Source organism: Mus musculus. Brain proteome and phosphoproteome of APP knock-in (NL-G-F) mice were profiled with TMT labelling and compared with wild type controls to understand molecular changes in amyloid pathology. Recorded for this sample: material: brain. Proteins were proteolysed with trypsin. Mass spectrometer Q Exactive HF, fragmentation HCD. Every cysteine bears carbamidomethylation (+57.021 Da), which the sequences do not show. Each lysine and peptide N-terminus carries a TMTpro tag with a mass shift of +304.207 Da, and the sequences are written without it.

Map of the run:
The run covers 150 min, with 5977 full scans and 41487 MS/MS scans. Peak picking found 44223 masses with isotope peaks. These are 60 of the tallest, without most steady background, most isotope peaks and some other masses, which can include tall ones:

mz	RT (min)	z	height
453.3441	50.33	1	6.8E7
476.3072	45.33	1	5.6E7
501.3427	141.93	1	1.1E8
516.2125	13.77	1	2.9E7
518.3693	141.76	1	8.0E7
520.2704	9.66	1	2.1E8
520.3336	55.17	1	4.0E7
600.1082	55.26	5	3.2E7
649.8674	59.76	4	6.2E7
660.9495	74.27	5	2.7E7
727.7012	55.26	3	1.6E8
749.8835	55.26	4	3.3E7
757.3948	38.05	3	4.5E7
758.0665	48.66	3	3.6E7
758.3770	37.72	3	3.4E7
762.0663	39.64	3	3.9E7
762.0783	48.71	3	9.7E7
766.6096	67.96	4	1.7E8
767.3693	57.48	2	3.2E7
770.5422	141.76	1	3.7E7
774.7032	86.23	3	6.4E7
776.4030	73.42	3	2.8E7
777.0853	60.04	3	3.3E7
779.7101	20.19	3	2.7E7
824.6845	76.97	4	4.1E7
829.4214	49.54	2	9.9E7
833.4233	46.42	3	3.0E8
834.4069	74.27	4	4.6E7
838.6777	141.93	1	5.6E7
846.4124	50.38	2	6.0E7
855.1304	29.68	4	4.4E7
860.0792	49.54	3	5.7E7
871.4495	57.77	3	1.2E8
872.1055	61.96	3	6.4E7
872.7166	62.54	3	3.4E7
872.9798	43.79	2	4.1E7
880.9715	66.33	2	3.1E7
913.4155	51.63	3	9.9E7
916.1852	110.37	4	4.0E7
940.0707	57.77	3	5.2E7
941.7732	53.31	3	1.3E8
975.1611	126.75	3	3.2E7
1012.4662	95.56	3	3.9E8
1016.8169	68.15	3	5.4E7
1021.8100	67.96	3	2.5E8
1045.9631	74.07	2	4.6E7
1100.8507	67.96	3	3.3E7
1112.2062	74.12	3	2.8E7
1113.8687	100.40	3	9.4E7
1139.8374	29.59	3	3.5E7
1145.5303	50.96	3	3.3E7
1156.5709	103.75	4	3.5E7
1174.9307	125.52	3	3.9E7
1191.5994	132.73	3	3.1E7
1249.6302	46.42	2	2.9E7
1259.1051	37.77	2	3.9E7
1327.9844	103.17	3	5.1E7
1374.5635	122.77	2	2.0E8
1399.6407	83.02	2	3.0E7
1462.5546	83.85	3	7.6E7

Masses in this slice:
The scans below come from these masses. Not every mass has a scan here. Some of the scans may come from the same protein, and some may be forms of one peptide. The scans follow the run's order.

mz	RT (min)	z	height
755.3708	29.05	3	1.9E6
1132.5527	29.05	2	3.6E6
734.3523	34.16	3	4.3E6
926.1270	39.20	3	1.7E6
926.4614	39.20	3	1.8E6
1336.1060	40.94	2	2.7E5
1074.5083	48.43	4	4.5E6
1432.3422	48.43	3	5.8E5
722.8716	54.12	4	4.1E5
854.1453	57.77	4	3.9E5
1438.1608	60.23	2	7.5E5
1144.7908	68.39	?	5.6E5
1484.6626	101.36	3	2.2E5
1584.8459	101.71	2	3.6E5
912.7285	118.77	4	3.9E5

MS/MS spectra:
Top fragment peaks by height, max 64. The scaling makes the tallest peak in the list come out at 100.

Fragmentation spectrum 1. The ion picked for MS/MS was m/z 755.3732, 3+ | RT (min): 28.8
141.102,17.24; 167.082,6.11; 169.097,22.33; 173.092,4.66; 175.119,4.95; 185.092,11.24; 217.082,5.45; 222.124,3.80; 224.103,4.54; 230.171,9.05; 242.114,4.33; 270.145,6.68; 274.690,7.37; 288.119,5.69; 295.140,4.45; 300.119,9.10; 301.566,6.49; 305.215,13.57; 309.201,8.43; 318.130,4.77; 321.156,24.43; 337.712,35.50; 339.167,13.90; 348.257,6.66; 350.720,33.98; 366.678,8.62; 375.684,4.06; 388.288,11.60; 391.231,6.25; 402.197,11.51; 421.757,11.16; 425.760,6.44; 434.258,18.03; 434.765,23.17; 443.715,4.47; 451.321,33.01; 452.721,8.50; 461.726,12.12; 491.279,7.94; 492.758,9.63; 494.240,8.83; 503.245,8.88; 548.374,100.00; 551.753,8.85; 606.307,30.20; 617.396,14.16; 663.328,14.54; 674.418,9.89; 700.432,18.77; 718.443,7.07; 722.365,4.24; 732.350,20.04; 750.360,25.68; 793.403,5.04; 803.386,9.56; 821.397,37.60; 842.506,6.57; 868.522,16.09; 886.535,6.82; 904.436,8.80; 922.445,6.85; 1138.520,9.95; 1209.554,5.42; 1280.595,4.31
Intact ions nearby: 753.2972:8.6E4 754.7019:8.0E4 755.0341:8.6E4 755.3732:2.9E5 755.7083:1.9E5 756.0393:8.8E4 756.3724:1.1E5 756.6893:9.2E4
Rank 1: EGDGSATTDAAPATS[+79.9663]PK
Probability: 0.98
Also possible: none
Source protein: Neuromodulin (Gap43, P06837)
Fragment annotation:
548.37,y2
821.40,b6
451.32,y1
606.31,b3
750.36,b5
169.10,internal AP
732.35,b5-H2O
434.26,b1
141.10,internal AP-CO
663.33,b4
617.40,y3-H3PO4
305.22,tag ion
1138.52,b9
492.76,y6++
803.39,b6-H2O
300.12,internal TTD-H2O
904.44,b7-H2O
309.20,y3-H3PO4++
491.28,b2
274.69,y2++
718.44,y4-H3PO4
922.45,b7
886.54,y6-H3PO4
270.15,internal PAT
288.12,internal TDA
217.08,internal TD
1209.55,b10
793.40,a6
318.13,internal TTD
173.09,internal AT
1280.60,b11
722.37,a5

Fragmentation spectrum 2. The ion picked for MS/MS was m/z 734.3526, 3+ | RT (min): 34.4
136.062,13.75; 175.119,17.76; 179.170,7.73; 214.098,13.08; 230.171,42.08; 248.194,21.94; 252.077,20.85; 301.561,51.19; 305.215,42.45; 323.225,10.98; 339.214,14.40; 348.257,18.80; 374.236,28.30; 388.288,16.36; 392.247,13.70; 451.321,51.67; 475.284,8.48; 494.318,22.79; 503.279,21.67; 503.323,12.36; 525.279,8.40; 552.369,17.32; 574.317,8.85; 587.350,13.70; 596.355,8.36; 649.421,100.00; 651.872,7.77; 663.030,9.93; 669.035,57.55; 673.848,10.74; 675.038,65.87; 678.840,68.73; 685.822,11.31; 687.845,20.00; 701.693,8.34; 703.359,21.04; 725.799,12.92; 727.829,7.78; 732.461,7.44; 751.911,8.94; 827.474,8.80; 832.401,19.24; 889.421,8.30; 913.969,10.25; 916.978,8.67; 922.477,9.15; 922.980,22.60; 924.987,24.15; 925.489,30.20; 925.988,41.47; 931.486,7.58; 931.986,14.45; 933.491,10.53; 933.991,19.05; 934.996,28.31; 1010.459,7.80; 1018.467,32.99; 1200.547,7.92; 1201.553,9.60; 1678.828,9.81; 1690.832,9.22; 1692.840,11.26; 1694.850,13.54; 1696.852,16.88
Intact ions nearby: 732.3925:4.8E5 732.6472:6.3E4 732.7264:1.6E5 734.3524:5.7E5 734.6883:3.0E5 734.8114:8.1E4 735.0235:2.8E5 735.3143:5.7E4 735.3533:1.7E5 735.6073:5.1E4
Rank 1: S[+79.9663]EAEEGEVRT[+79.9663]PTK
Probability: 0.99
Also possible: none
Source protein: Erythrocyte membrane protein band 4.1 like 1 (Epb41l1, E9PV14)
Fragment annotation:
649.42,y3
451.32,y1
305.22,tag ion
1018.47,b7-H3PO4
494.32,y6-H3PO4++
503.28,b2-H3PO4
703.36,b4-H3PO4
832.40,b5-H3PO4
552.37,y2
587.35,y8-H3PO4++
751.91,y11-H3PO4++
574.32,b3-H3PO4
701.69,precursor-H3PO4+++
889.42,b6-H3PO4
727.83,b10-H3PO4++
651.87,y9-H3PO4++
732.46,y4-H3PO4

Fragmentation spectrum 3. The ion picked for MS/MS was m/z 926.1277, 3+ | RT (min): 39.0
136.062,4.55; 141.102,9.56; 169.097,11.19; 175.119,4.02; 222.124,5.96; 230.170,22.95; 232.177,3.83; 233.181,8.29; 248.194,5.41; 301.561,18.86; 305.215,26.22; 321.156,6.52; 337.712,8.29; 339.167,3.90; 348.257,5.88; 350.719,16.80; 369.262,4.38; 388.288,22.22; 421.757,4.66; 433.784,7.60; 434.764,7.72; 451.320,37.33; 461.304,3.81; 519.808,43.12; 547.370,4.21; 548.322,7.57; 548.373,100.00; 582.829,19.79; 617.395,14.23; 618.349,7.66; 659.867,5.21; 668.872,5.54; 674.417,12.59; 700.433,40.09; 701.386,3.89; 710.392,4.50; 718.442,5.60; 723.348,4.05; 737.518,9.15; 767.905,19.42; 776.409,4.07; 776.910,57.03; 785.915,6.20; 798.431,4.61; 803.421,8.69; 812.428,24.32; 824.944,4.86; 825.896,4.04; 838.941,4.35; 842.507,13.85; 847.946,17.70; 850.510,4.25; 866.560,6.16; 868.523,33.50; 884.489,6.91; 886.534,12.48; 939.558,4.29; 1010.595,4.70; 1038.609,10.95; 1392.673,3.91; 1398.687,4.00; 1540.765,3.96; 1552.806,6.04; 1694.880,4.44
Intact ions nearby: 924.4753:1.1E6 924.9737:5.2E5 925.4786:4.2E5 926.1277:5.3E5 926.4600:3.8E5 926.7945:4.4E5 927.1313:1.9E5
Rank 1: KEGDGS[+79.9663]ATTDAAPATS[+79.9663]PK
Probability: 0.98
Also possible: none
Source protein: Neuromodulin (Gap43, P06837)
Fragment annotation:
548.37,y2
776.91,b10-H3PO4++
519.81,b4++
451.32,y1
305.22,tag ion
812.43,b11-H3PO4++
582.83,b6-H3PO4++
847.95,b12-H3PO4++
617.40,y3-H3PO4
886.53,y6-H3PO4
169.10,internal AP
1038.61,b4
141.10,internal AP-CO
737.52,b1
618.35,b7-H3PO4++
433.78,b2++
548.32,b5++
866.56,b2
1552.81,b10-H3PO4
718.44,y4-H3PO4
668.87,b8-H3PO4++
1694.88,b12-H3PO4
369.26,b1++
825.90,b10++

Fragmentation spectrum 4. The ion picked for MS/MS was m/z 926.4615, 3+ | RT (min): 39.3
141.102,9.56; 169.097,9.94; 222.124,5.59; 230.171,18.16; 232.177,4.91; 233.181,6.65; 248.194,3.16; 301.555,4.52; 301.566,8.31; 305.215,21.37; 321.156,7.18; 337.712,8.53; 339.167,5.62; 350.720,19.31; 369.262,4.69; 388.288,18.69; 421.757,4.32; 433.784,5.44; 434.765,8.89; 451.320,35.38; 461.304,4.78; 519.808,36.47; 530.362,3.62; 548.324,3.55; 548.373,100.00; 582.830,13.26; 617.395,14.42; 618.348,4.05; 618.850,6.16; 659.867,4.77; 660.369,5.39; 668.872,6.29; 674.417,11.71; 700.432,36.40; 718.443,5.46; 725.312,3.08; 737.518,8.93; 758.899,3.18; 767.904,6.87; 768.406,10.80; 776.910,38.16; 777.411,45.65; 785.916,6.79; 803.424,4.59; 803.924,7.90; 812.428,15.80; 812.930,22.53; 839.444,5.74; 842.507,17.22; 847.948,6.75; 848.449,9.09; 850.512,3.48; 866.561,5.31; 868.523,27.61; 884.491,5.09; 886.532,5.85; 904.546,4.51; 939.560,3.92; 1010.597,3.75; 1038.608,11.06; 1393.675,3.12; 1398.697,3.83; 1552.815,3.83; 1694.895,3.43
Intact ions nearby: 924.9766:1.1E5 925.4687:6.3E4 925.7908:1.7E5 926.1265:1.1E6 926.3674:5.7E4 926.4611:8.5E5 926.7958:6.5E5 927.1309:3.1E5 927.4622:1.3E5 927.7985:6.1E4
Rank 1: KEGDGS[+79.9663]ATTDAAPATS[+79.9663]PK selected as M+1
Probability: 0.98
Also possible: none
Source protein: Neuromodulin (Gap43, P06837)
Fragment annotation:
548.37,y2
777.41,b10-H3PO4++ isotope
776.91,b10-H3PO4++
519.81,b4++
451.32,y1
812.93,b11-H3PO4++ isotope
305.22,tag ion
812.43,b11-H3PO4++
617.40,y3-H3PO4
582.83,b6-H3PO4++
1038.61,b4
169.10,internal AP
141.10,internal AP-CO
848.45,b12-H3PO4++ isotope
737.52,b1
847.95,b12-H3PO4++
668.87,b8-H3PO4++
618.85,b7-H3PO4++ isotope
886.53,y6-H3PO4
718.44,y4-H3PO4
433.78,b2++
866.56,b2
369.26,b1++
618.35,b7-H3PO4++
1552.82,b10-H3PO4
530.36,y2-H2O
548.32,b5++
1694.90,b12-H3PO4

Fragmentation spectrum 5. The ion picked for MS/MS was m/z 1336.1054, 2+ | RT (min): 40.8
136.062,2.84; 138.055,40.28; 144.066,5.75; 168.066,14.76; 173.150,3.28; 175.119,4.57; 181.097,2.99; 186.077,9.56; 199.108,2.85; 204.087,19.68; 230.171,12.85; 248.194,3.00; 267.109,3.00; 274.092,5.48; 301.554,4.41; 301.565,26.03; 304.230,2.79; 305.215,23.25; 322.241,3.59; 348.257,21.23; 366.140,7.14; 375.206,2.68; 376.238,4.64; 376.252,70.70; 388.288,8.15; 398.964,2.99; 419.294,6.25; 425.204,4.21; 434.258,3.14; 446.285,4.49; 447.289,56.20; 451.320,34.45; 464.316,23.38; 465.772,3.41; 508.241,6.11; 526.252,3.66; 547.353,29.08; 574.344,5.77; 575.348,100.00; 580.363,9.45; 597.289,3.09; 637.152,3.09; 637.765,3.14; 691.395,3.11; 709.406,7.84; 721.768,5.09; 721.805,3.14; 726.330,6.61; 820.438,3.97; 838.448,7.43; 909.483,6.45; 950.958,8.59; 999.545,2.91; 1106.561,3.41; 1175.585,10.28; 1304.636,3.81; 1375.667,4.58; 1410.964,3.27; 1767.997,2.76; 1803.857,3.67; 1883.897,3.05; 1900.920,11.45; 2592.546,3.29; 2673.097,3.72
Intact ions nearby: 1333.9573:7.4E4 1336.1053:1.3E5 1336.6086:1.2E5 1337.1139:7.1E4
Rank 1: AAQPPTETAES[+79.9663]S[+79.9663]QAEEEK
Probability: 0.45
Also possible: AAQPPTET[+79.9663]AESS[+79.9663]QAEEEK (prob. 0.40); AAQPPTET[+79.9663]AES[+79.9663]SQAEEEK (prob. 0.15)
Source protein: Neuromodulin (Gap43, P06837)
Fragment annotation, assuming the first:
575.35,b3
376.25,b1
447.29,b2
451.32,y1
547.35,a3
305.22,tag ion
348.26,a1
580.36,y2
709.41,y3
838.45,y4
909.48,y5
419.29,a2
425.20,internal PPTE
820.44,y4-H2O
526.25,internal PPTET
1106.56,y7-H3PO4
691.40,y3-H2O
597.29,internal PPTETA
181.10,internal PT-H2O
999.55,b7
199.11,internal PT

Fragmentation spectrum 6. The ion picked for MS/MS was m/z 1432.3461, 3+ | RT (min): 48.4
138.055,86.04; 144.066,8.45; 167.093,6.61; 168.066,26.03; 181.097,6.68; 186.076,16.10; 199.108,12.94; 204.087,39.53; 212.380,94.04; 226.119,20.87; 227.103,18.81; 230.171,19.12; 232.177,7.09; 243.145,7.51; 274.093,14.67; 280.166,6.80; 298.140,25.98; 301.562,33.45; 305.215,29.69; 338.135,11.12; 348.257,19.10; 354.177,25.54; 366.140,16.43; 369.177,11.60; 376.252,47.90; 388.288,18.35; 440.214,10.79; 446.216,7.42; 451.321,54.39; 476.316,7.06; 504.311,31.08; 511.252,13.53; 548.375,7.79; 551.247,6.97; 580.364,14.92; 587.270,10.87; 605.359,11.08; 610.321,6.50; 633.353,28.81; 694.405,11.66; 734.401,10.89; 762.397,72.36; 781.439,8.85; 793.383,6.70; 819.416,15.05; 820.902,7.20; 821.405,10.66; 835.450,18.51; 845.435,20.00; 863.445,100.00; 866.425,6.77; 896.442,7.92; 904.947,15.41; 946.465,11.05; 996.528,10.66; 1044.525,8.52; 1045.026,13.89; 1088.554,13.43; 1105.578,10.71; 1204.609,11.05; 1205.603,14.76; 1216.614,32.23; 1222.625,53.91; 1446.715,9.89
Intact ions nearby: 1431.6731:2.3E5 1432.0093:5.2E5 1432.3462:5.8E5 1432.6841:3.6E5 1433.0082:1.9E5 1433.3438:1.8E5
Rank 1: AQEETPQQPEAAAAVTT[+79.9663]PVT[+79.9663]PAGHSHPETNSNEK selected as M+2
Probability: 0.80
Also possible: AQEETPQQPEAAAAVT[+79.9663]TPVT[+79.9663]PAGHSHPETNSNEK selected as M+2 (prob. 0.20)
Source protein: Erythrocyte membrane protein band 4.1 like 1 (Epb41l1, E9PV14)
Fragment annotation, assuming the first:
863.45,b5
762.40,b4
451.32,y1
1222.63,y8
376.25,b1
1216.61,b8
504.31,b2
305.22,tag ion
633.35,b3
298.14,internal PEA
354.18,internal PQQ
226.12,internal PQ
845.44,b5-H2O
348.26,a1
227.10,internal PE
835.45,a5
904.95,y14++
580.36,y2
1205.60,y8-NH3
1045.03,y17-H3PO4++ isotope
511.25,internal PEAAAA
1088.55,b7
199.11,internal TP
694.41,y3
369.18,internal PEAA
605.36,a3
946.47,y15-H3PO4++
1204.61,y8-H2O
734.40,a4
587.27,internal PAGHSH
440.21,internal PEAAA
996.53,y6
821.41,y12++ isotope
1446.72,y10
781.44,y4
1044.53,y17-H3PO4++
820.90,y12++
476.32,a2
181.10,internal TP-H2O

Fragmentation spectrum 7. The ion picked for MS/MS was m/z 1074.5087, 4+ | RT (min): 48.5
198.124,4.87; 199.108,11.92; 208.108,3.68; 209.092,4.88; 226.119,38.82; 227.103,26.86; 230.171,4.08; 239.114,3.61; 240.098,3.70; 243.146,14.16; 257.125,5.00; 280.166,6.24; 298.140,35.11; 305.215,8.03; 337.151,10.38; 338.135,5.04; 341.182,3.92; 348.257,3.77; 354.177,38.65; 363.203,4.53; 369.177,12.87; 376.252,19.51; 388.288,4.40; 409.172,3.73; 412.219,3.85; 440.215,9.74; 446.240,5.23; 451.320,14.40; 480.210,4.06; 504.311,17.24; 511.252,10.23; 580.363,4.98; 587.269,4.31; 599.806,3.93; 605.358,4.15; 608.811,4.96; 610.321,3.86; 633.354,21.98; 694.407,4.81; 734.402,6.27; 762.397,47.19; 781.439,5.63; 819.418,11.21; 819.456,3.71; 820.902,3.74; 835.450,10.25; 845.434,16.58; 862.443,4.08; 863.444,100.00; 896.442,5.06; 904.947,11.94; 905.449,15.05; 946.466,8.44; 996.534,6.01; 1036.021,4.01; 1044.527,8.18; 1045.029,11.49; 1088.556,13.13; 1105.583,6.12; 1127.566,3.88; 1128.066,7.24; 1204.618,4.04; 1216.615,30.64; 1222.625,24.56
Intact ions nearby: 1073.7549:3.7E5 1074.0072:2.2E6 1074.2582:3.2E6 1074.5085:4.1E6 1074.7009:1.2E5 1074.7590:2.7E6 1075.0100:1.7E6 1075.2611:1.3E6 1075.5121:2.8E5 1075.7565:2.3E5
Rank 1: AQEETPQQPEAAAAVTT[+79.9663]PVT[+79.9663]PAGHSHPETNSNEK selected as M+2
Probability: 0.80
Also possible: AQEETPQQPEAAAAVT[+79.9663]TPVT[+79.9663]PAGHSHPETNSNEK selected as M+2 (prob. 0.15)
Source protein: Erythrocyte membrane protein band 4.1 like 1 (Epb41l1, E9PV14)
Fragment annotation, assuming the first:
863.44,b5
762.40,b4
226.12,internal PQ
354.18,internal PQQ
298.14,internal PEA
1216.62,b8
227.10,internal PE
1222.63,y8
633.35,b3
376.25,b1
504.31,b2
845.43,b5-H2O
905.45,y14++ isotope
451.32,y1
1088.56,b7
369.18,internal PEAA
904.95,y14++
199.11,internal TP
1045.03,y17-H3PO4++ isotope
835.45,a5
511.25,internal PEAAAA
440.22,internal PEAAA
946.47,y15-H3PO4++
1044.53,y17-H3PO4++
305.22,tag ion
734.40,a4
996.53,y6
781.44,y4
896.44,y14-NH3++
257.13,internal QQ
580.36,y2
209.09,internal PE-H2O
198.12,internal PQ-CO
694.41,y3
587.27,internal PAGHSH
605.36,a3
1204.62,y8-H2O
348.26,a1
820.90,y12++

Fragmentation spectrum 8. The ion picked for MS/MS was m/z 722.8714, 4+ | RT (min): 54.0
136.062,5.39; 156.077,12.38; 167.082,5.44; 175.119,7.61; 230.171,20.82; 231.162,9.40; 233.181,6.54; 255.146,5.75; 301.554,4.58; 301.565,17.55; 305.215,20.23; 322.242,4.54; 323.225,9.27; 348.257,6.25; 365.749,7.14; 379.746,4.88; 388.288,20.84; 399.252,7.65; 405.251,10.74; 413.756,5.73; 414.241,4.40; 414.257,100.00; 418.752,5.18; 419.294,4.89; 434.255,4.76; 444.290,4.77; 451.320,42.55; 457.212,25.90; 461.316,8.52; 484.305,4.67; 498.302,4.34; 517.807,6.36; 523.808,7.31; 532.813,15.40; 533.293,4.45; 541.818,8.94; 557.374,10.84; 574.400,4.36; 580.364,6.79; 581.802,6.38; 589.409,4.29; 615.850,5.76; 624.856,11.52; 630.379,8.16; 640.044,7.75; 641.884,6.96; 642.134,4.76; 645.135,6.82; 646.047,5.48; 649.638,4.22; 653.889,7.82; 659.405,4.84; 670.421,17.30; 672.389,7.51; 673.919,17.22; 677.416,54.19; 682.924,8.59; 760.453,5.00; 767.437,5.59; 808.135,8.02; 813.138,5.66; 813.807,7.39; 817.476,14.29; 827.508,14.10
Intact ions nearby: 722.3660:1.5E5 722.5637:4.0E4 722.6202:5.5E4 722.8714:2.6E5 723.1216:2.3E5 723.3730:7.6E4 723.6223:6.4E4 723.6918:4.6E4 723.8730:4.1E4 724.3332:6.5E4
Rank 1: RLPSS[+79.9663]PASPS[+79.9663]PKGT[+79.9663]PEK
Probability: 0.60
Also possible: RLPSS[+79.9663]PAS[+79.9663]PSPKGT[+79.9663]PEK (prob. 0.35)
Source protein: Erythrocyte membrane protein band 4.1 like 1 (Epb41l1, E9PV14)
Fragment annotation, assuming the first:
414.26,b5-H3PO4++
677.42,y3
451.32,y1
305.22,tag ion
673.92,y7-H3PO4++
817.48,y5-H3PO4
827.51,b5-H3PO4
557.37,b2-NH3
231.16,b1++
541.82,b8-H3PO4++
461.32,b1
580.36,y2
581.80,b8-H2O++
760.45,y4-H3PO4
379.75,b4++
659.41,y3-H2O
574.40,b2
498.30,b7-H3PO4++

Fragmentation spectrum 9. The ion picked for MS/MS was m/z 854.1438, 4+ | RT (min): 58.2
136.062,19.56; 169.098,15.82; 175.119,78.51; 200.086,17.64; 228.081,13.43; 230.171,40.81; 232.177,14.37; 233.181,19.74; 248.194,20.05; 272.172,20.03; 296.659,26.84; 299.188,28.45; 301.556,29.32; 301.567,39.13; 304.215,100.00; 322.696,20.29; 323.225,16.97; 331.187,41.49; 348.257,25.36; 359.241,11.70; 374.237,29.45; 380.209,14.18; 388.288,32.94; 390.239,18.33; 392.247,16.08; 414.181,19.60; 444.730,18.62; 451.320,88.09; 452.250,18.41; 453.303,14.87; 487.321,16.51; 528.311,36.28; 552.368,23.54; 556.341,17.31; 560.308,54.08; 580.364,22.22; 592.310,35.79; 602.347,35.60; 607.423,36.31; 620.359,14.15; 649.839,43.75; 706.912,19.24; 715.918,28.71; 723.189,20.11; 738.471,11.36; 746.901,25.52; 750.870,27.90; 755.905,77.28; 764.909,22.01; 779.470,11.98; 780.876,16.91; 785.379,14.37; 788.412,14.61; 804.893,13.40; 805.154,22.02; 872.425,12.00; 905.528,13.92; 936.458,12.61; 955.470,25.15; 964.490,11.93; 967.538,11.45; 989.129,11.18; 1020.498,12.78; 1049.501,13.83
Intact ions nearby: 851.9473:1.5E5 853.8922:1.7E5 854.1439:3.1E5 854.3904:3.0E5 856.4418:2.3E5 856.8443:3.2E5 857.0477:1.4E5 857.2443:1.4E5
Rank 1: S[+79.9663]LDGEFS[+79.9663]RPASVSENHDAGPDGDKR selected as M+2
Probability: 0.30
Also possible: S[+79.9663]LDGEFSRPASVS[+79.9663]ENHDAGPDGDKR selected as M+2 (prob. 0.20); S[+79.9663]LDGEFSRPAS[+79.9663]VSENHDAGPDGDKR selected as M+2 (prob. 0.15)
Source protein: Erythrocyte membrane protein band 4.1 like 1 (Epb41l1, E9PV14), if the peptide is right
Fragment annotation, assuming the first:
304.22,y2++
175.12,y1
560.31,y8++
331.19,y6+++
607.42,y2
602.35,b3-H3PO4
390.24,y4++
487.32,b2-H3PO4
788.41,b5-H3PO4
779.47,y4

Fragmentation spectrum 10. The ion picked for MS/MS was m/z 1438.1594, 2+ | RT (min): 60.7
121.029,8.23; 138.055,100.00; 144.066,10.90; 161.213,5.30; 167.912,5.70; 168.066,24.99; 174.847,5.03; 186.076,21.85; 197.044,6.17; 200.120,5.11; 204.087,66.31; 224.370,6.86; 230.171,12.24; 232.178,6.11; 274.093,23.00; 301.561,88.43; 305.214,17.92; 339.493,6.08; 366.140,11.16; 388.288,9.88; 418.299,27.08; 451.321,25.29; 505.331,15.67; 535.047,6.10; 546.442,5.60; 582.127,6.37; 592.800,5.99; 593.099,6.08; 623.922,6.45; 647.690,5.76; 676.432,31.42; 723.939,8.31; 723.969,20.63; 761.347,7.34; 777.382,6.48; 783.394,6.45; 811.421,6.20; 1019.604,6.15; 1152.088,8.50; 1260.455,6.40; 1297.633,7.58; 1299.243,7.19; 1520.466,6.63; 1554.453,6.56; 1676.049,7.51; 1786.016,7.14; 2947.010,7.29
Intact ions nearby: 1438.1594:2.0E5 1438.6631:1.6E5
Rank 1: LSVS[+79.9663]SNDTQESGNSSGPS[+79.9663]PGAK selected as M+1
Probability: 0.10
Also possible: LSVSSNDT[+79.9663]QESGNSSGPS[+79.9663]PGAK selected as M+1 (prob. 0.10); LSVSSNDTQES[+79.9663]GNSSGPS[+79.9663]PGAK selected as M+1 (prob. 0.10); LSVSS[+79.9663]NDTQESGNSSGPS[+79.9663]PGAK selected as M+1 (prob. 0.10)
Source protein: Brefeldin A-inhibited guanine nucleotide-exchange protein 1 (Arfgef1, G3X9K3), if the peptide is right
Fragment annotation, assuming the first:
676.43,y4
418.30,b1
451.32,y1
305.21,tag ion
505.33,b2

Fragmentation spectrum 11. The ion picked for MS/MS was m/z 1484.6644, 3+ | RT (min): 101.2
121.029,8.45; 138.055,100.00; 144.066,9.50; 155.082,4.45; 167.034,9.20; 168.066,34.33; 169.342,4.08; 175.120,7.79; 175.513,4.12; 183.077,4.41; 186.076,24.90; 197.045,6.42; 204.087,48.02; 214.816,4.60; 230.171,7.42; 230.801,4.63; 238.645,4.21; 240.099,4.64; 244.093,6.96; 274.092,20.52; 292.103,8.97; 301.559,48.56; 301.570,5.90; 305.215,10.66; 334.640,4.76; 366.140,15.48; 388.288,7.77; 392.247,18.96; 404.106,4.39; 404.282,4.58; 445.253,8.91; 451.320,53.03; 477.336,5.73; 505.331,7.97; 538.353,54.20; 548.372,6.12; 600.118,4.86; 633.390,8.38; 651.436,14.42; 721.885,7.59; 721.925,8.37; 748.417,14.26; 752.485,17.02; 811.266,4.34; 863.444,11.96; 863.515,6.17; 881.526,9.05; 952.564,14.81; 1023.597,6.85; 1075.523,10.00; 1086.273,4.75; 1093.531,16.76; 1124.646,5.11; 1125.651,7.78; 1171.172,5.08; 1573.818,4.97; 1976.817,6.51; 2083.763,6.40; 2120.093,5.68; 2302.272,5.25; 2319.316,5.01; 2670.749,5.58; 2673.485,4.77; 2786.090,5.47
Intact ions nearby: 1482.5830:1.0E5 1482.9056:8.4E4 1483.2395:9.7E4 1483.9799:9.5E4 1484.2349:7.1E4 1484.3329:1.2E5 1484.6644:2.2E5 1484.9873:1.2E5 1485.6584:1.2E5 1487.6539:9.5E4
Rank 1: SLQDDTEPENGS[+79.9663]DIS[+79.9663]SAENEQTEADQATAAETLSK selected as M+2
Probability: 0.20
Also possible: SLQDDTEPENGS[+79.9663]DISS[+79.9663]AENEQTEADQATAAETLSK selected as M+2 (prob. 0.15); SLQDDTEPENGSDIS[+79.9663]S[+79.9663]AENEQTEADQATAAETLSK selected as M+2 (prob. 0.15); SLQDDTEPENGS[+79.9663]DISSAENEQT[+79.9663]EADQATAAETLSK selected as M+2 (prob. 0.10)
Source protein: Brefeldin A-inhibited guanine nucleotide-exchange protein 1 (Arfgef1, G3X9K3), if the peptide is right
Fragment annotation, assuming the first:
538.35,y2
451.32,y1
392.25,b1
752.49,y4
1093.53,b7
952.56,y6
651.44,y3
748.42,b4
863.44,b5
305.22,tag ion
1075.52,b7-H2O
881.53,y5
633.39,b3
505.33,b2
1125.65,y8 isotope
1023.60,y7
863.52,y5-H2O
477.34,a2
1124.65,y8

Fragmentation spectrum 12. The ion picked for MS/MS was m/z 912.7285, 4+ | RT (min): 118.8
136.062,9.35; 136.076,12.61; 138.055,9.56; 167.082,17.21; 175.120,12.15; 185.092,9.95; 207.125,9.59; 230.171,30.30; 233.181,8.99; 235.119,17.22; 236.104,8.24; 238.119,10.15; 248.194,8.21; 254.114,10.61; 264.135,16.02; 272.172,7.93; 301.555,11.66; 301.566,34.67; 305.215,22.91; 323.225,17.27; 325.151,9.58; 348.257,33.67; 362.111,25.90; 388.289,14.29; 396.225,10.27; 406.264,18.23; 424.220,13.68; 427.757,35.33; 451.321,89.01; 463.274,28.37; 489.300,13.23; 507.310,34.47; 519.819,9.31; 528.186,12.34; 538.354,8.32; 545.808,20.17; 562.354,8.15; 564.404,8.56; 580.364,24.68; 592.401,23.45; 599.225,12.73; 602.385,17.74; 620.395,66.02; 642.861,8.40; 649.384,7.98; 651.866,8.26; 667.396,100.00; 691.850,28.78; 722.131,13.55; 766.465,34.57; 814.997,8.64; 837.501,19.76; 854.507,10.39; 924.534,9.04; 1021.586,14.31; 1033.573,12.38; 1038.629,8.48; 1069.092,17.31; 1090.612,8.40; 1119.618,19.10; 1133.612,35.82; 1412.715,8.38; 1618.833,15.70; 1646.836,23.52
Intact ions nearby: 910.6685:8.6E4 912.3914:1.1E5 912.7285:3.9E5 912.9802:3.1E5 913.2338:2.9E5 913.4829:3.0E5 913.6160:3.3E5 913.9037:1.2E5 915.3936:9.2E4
Rank 1: TTIPHALLTWRPTSGEAEPPS[+79.9663]PSAVSEK
Probability: 0.99
Also possible: none
Source protein: Brefeldin A-inhibited guanine nucleotide-exchange protein 1 (Arfgef1, G3X9K3)
Fragment annotation:
667.40,y3
451.32,y1
620.40,b3
1133.61,b18++
427.76,b5++
766.47,y4
507.31,b2
691.85,y10++
463.27,b6++
362.11,internal PPS[+79.9663]
580.36,y2
592.40,a3
305.22,tag ion
545.81,y8-H3PO4++
837.50,y5
406.26,b1
602.39,b3-H2O
1069.09,b17++
235.12,internal PH
167.08,internal PS-H2O
1021.59,y7
489.30,b2-H2O
1033.57,b16++
854.51,b5
185.09,internal PS
207.13,internal PH-CO
519.82,b7++
924.53,y6
1038.63,b7
642.86,y10-H3PO4++
1090.61,y8-H3PO4
562.35,y2-H2O
649.38,y3-H2O

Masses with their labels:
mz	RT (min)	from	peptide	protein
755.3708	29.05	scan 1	EGDGSATTDAAPATS[+79.9663]PK	Gap43
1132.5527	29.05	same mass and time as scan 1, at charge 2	EGDGSATTDAAPATS[+79.9663]PK	Gap43
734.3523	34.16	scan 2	S[+79.9663]EAEEGEVRT[+79.9663]PTK	Epb41l1
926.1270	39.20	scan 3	KEGDGS[+79.9663]ATTDAAPATS[+79.9663]PK	Gap43
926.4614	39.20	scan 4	KEGDGS[+79.9663]ATTDAAPATS[+79.9663]PK selected as M+1	Gap43
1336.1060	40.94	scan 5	AAQPPTETAES[+79.9663]S[+79.9663]QAEEEK (site uncertain)	Gap43
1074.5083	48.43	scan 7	AQEETPQQPEAAAAVTT[+79.9663]PVT[+79.9663]PAGHSHPETNSNEK selected as M+2 (site uncertain)	Epb41l1
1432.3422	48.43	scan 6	AQEETPQQPEAAAAVTT[+79.9663]PVT[+79.9663]PAGHSHPETNSNEK selected as M+2 (site uncertain)	Epb41l1
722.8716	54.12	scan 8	RLPSS[+79.9663]PASPS[+79.9663]PKGT[+79.9663]PEK (site uncertain)	Epb41l1
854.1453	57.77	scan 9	S[+79.9663]LDGEFS[+79.9663]RPASVSENHDAGPDGDKR selected as M+2 (only a guess)	Epb41l1, if the peptide is right
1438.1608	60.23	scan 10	LSVS[+79.9663]SNDTQESGNSSGPS[+79.9663]PGAK selected as M+1 (only a guess)	Arfgef1, if the peptide is right
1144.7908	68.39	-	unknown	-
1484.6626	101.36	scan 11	SLQDDTEPENGS[+79.9663]DIS[+79.9663]SAENEQTEADQATAAETLSK selected as M+2 (only a guess)	Arfgef1, if the peptide is right
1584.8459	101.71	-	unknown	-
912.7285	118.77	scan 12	TTIPHALLTWRPTSGEAEPPS[+79.9663]PSAVSEK	Arfgef1

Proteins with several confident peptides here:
- Scans 1, 3, 4 and 5: 3 peptides of Neuromodulin (Gap43, P06837). These scans cover residues 81-98 and 182-199 of its 227 residues.
- Scans 2, 6, 7 and 8: 3 peptides of Erythrocyte membrane protein band 4.1 like 1 (Epb41l1, E9PV14). These scans cover residues 14-47, 465-477 and 536-552 of its 1556 residues. Scan 9 may belong here too.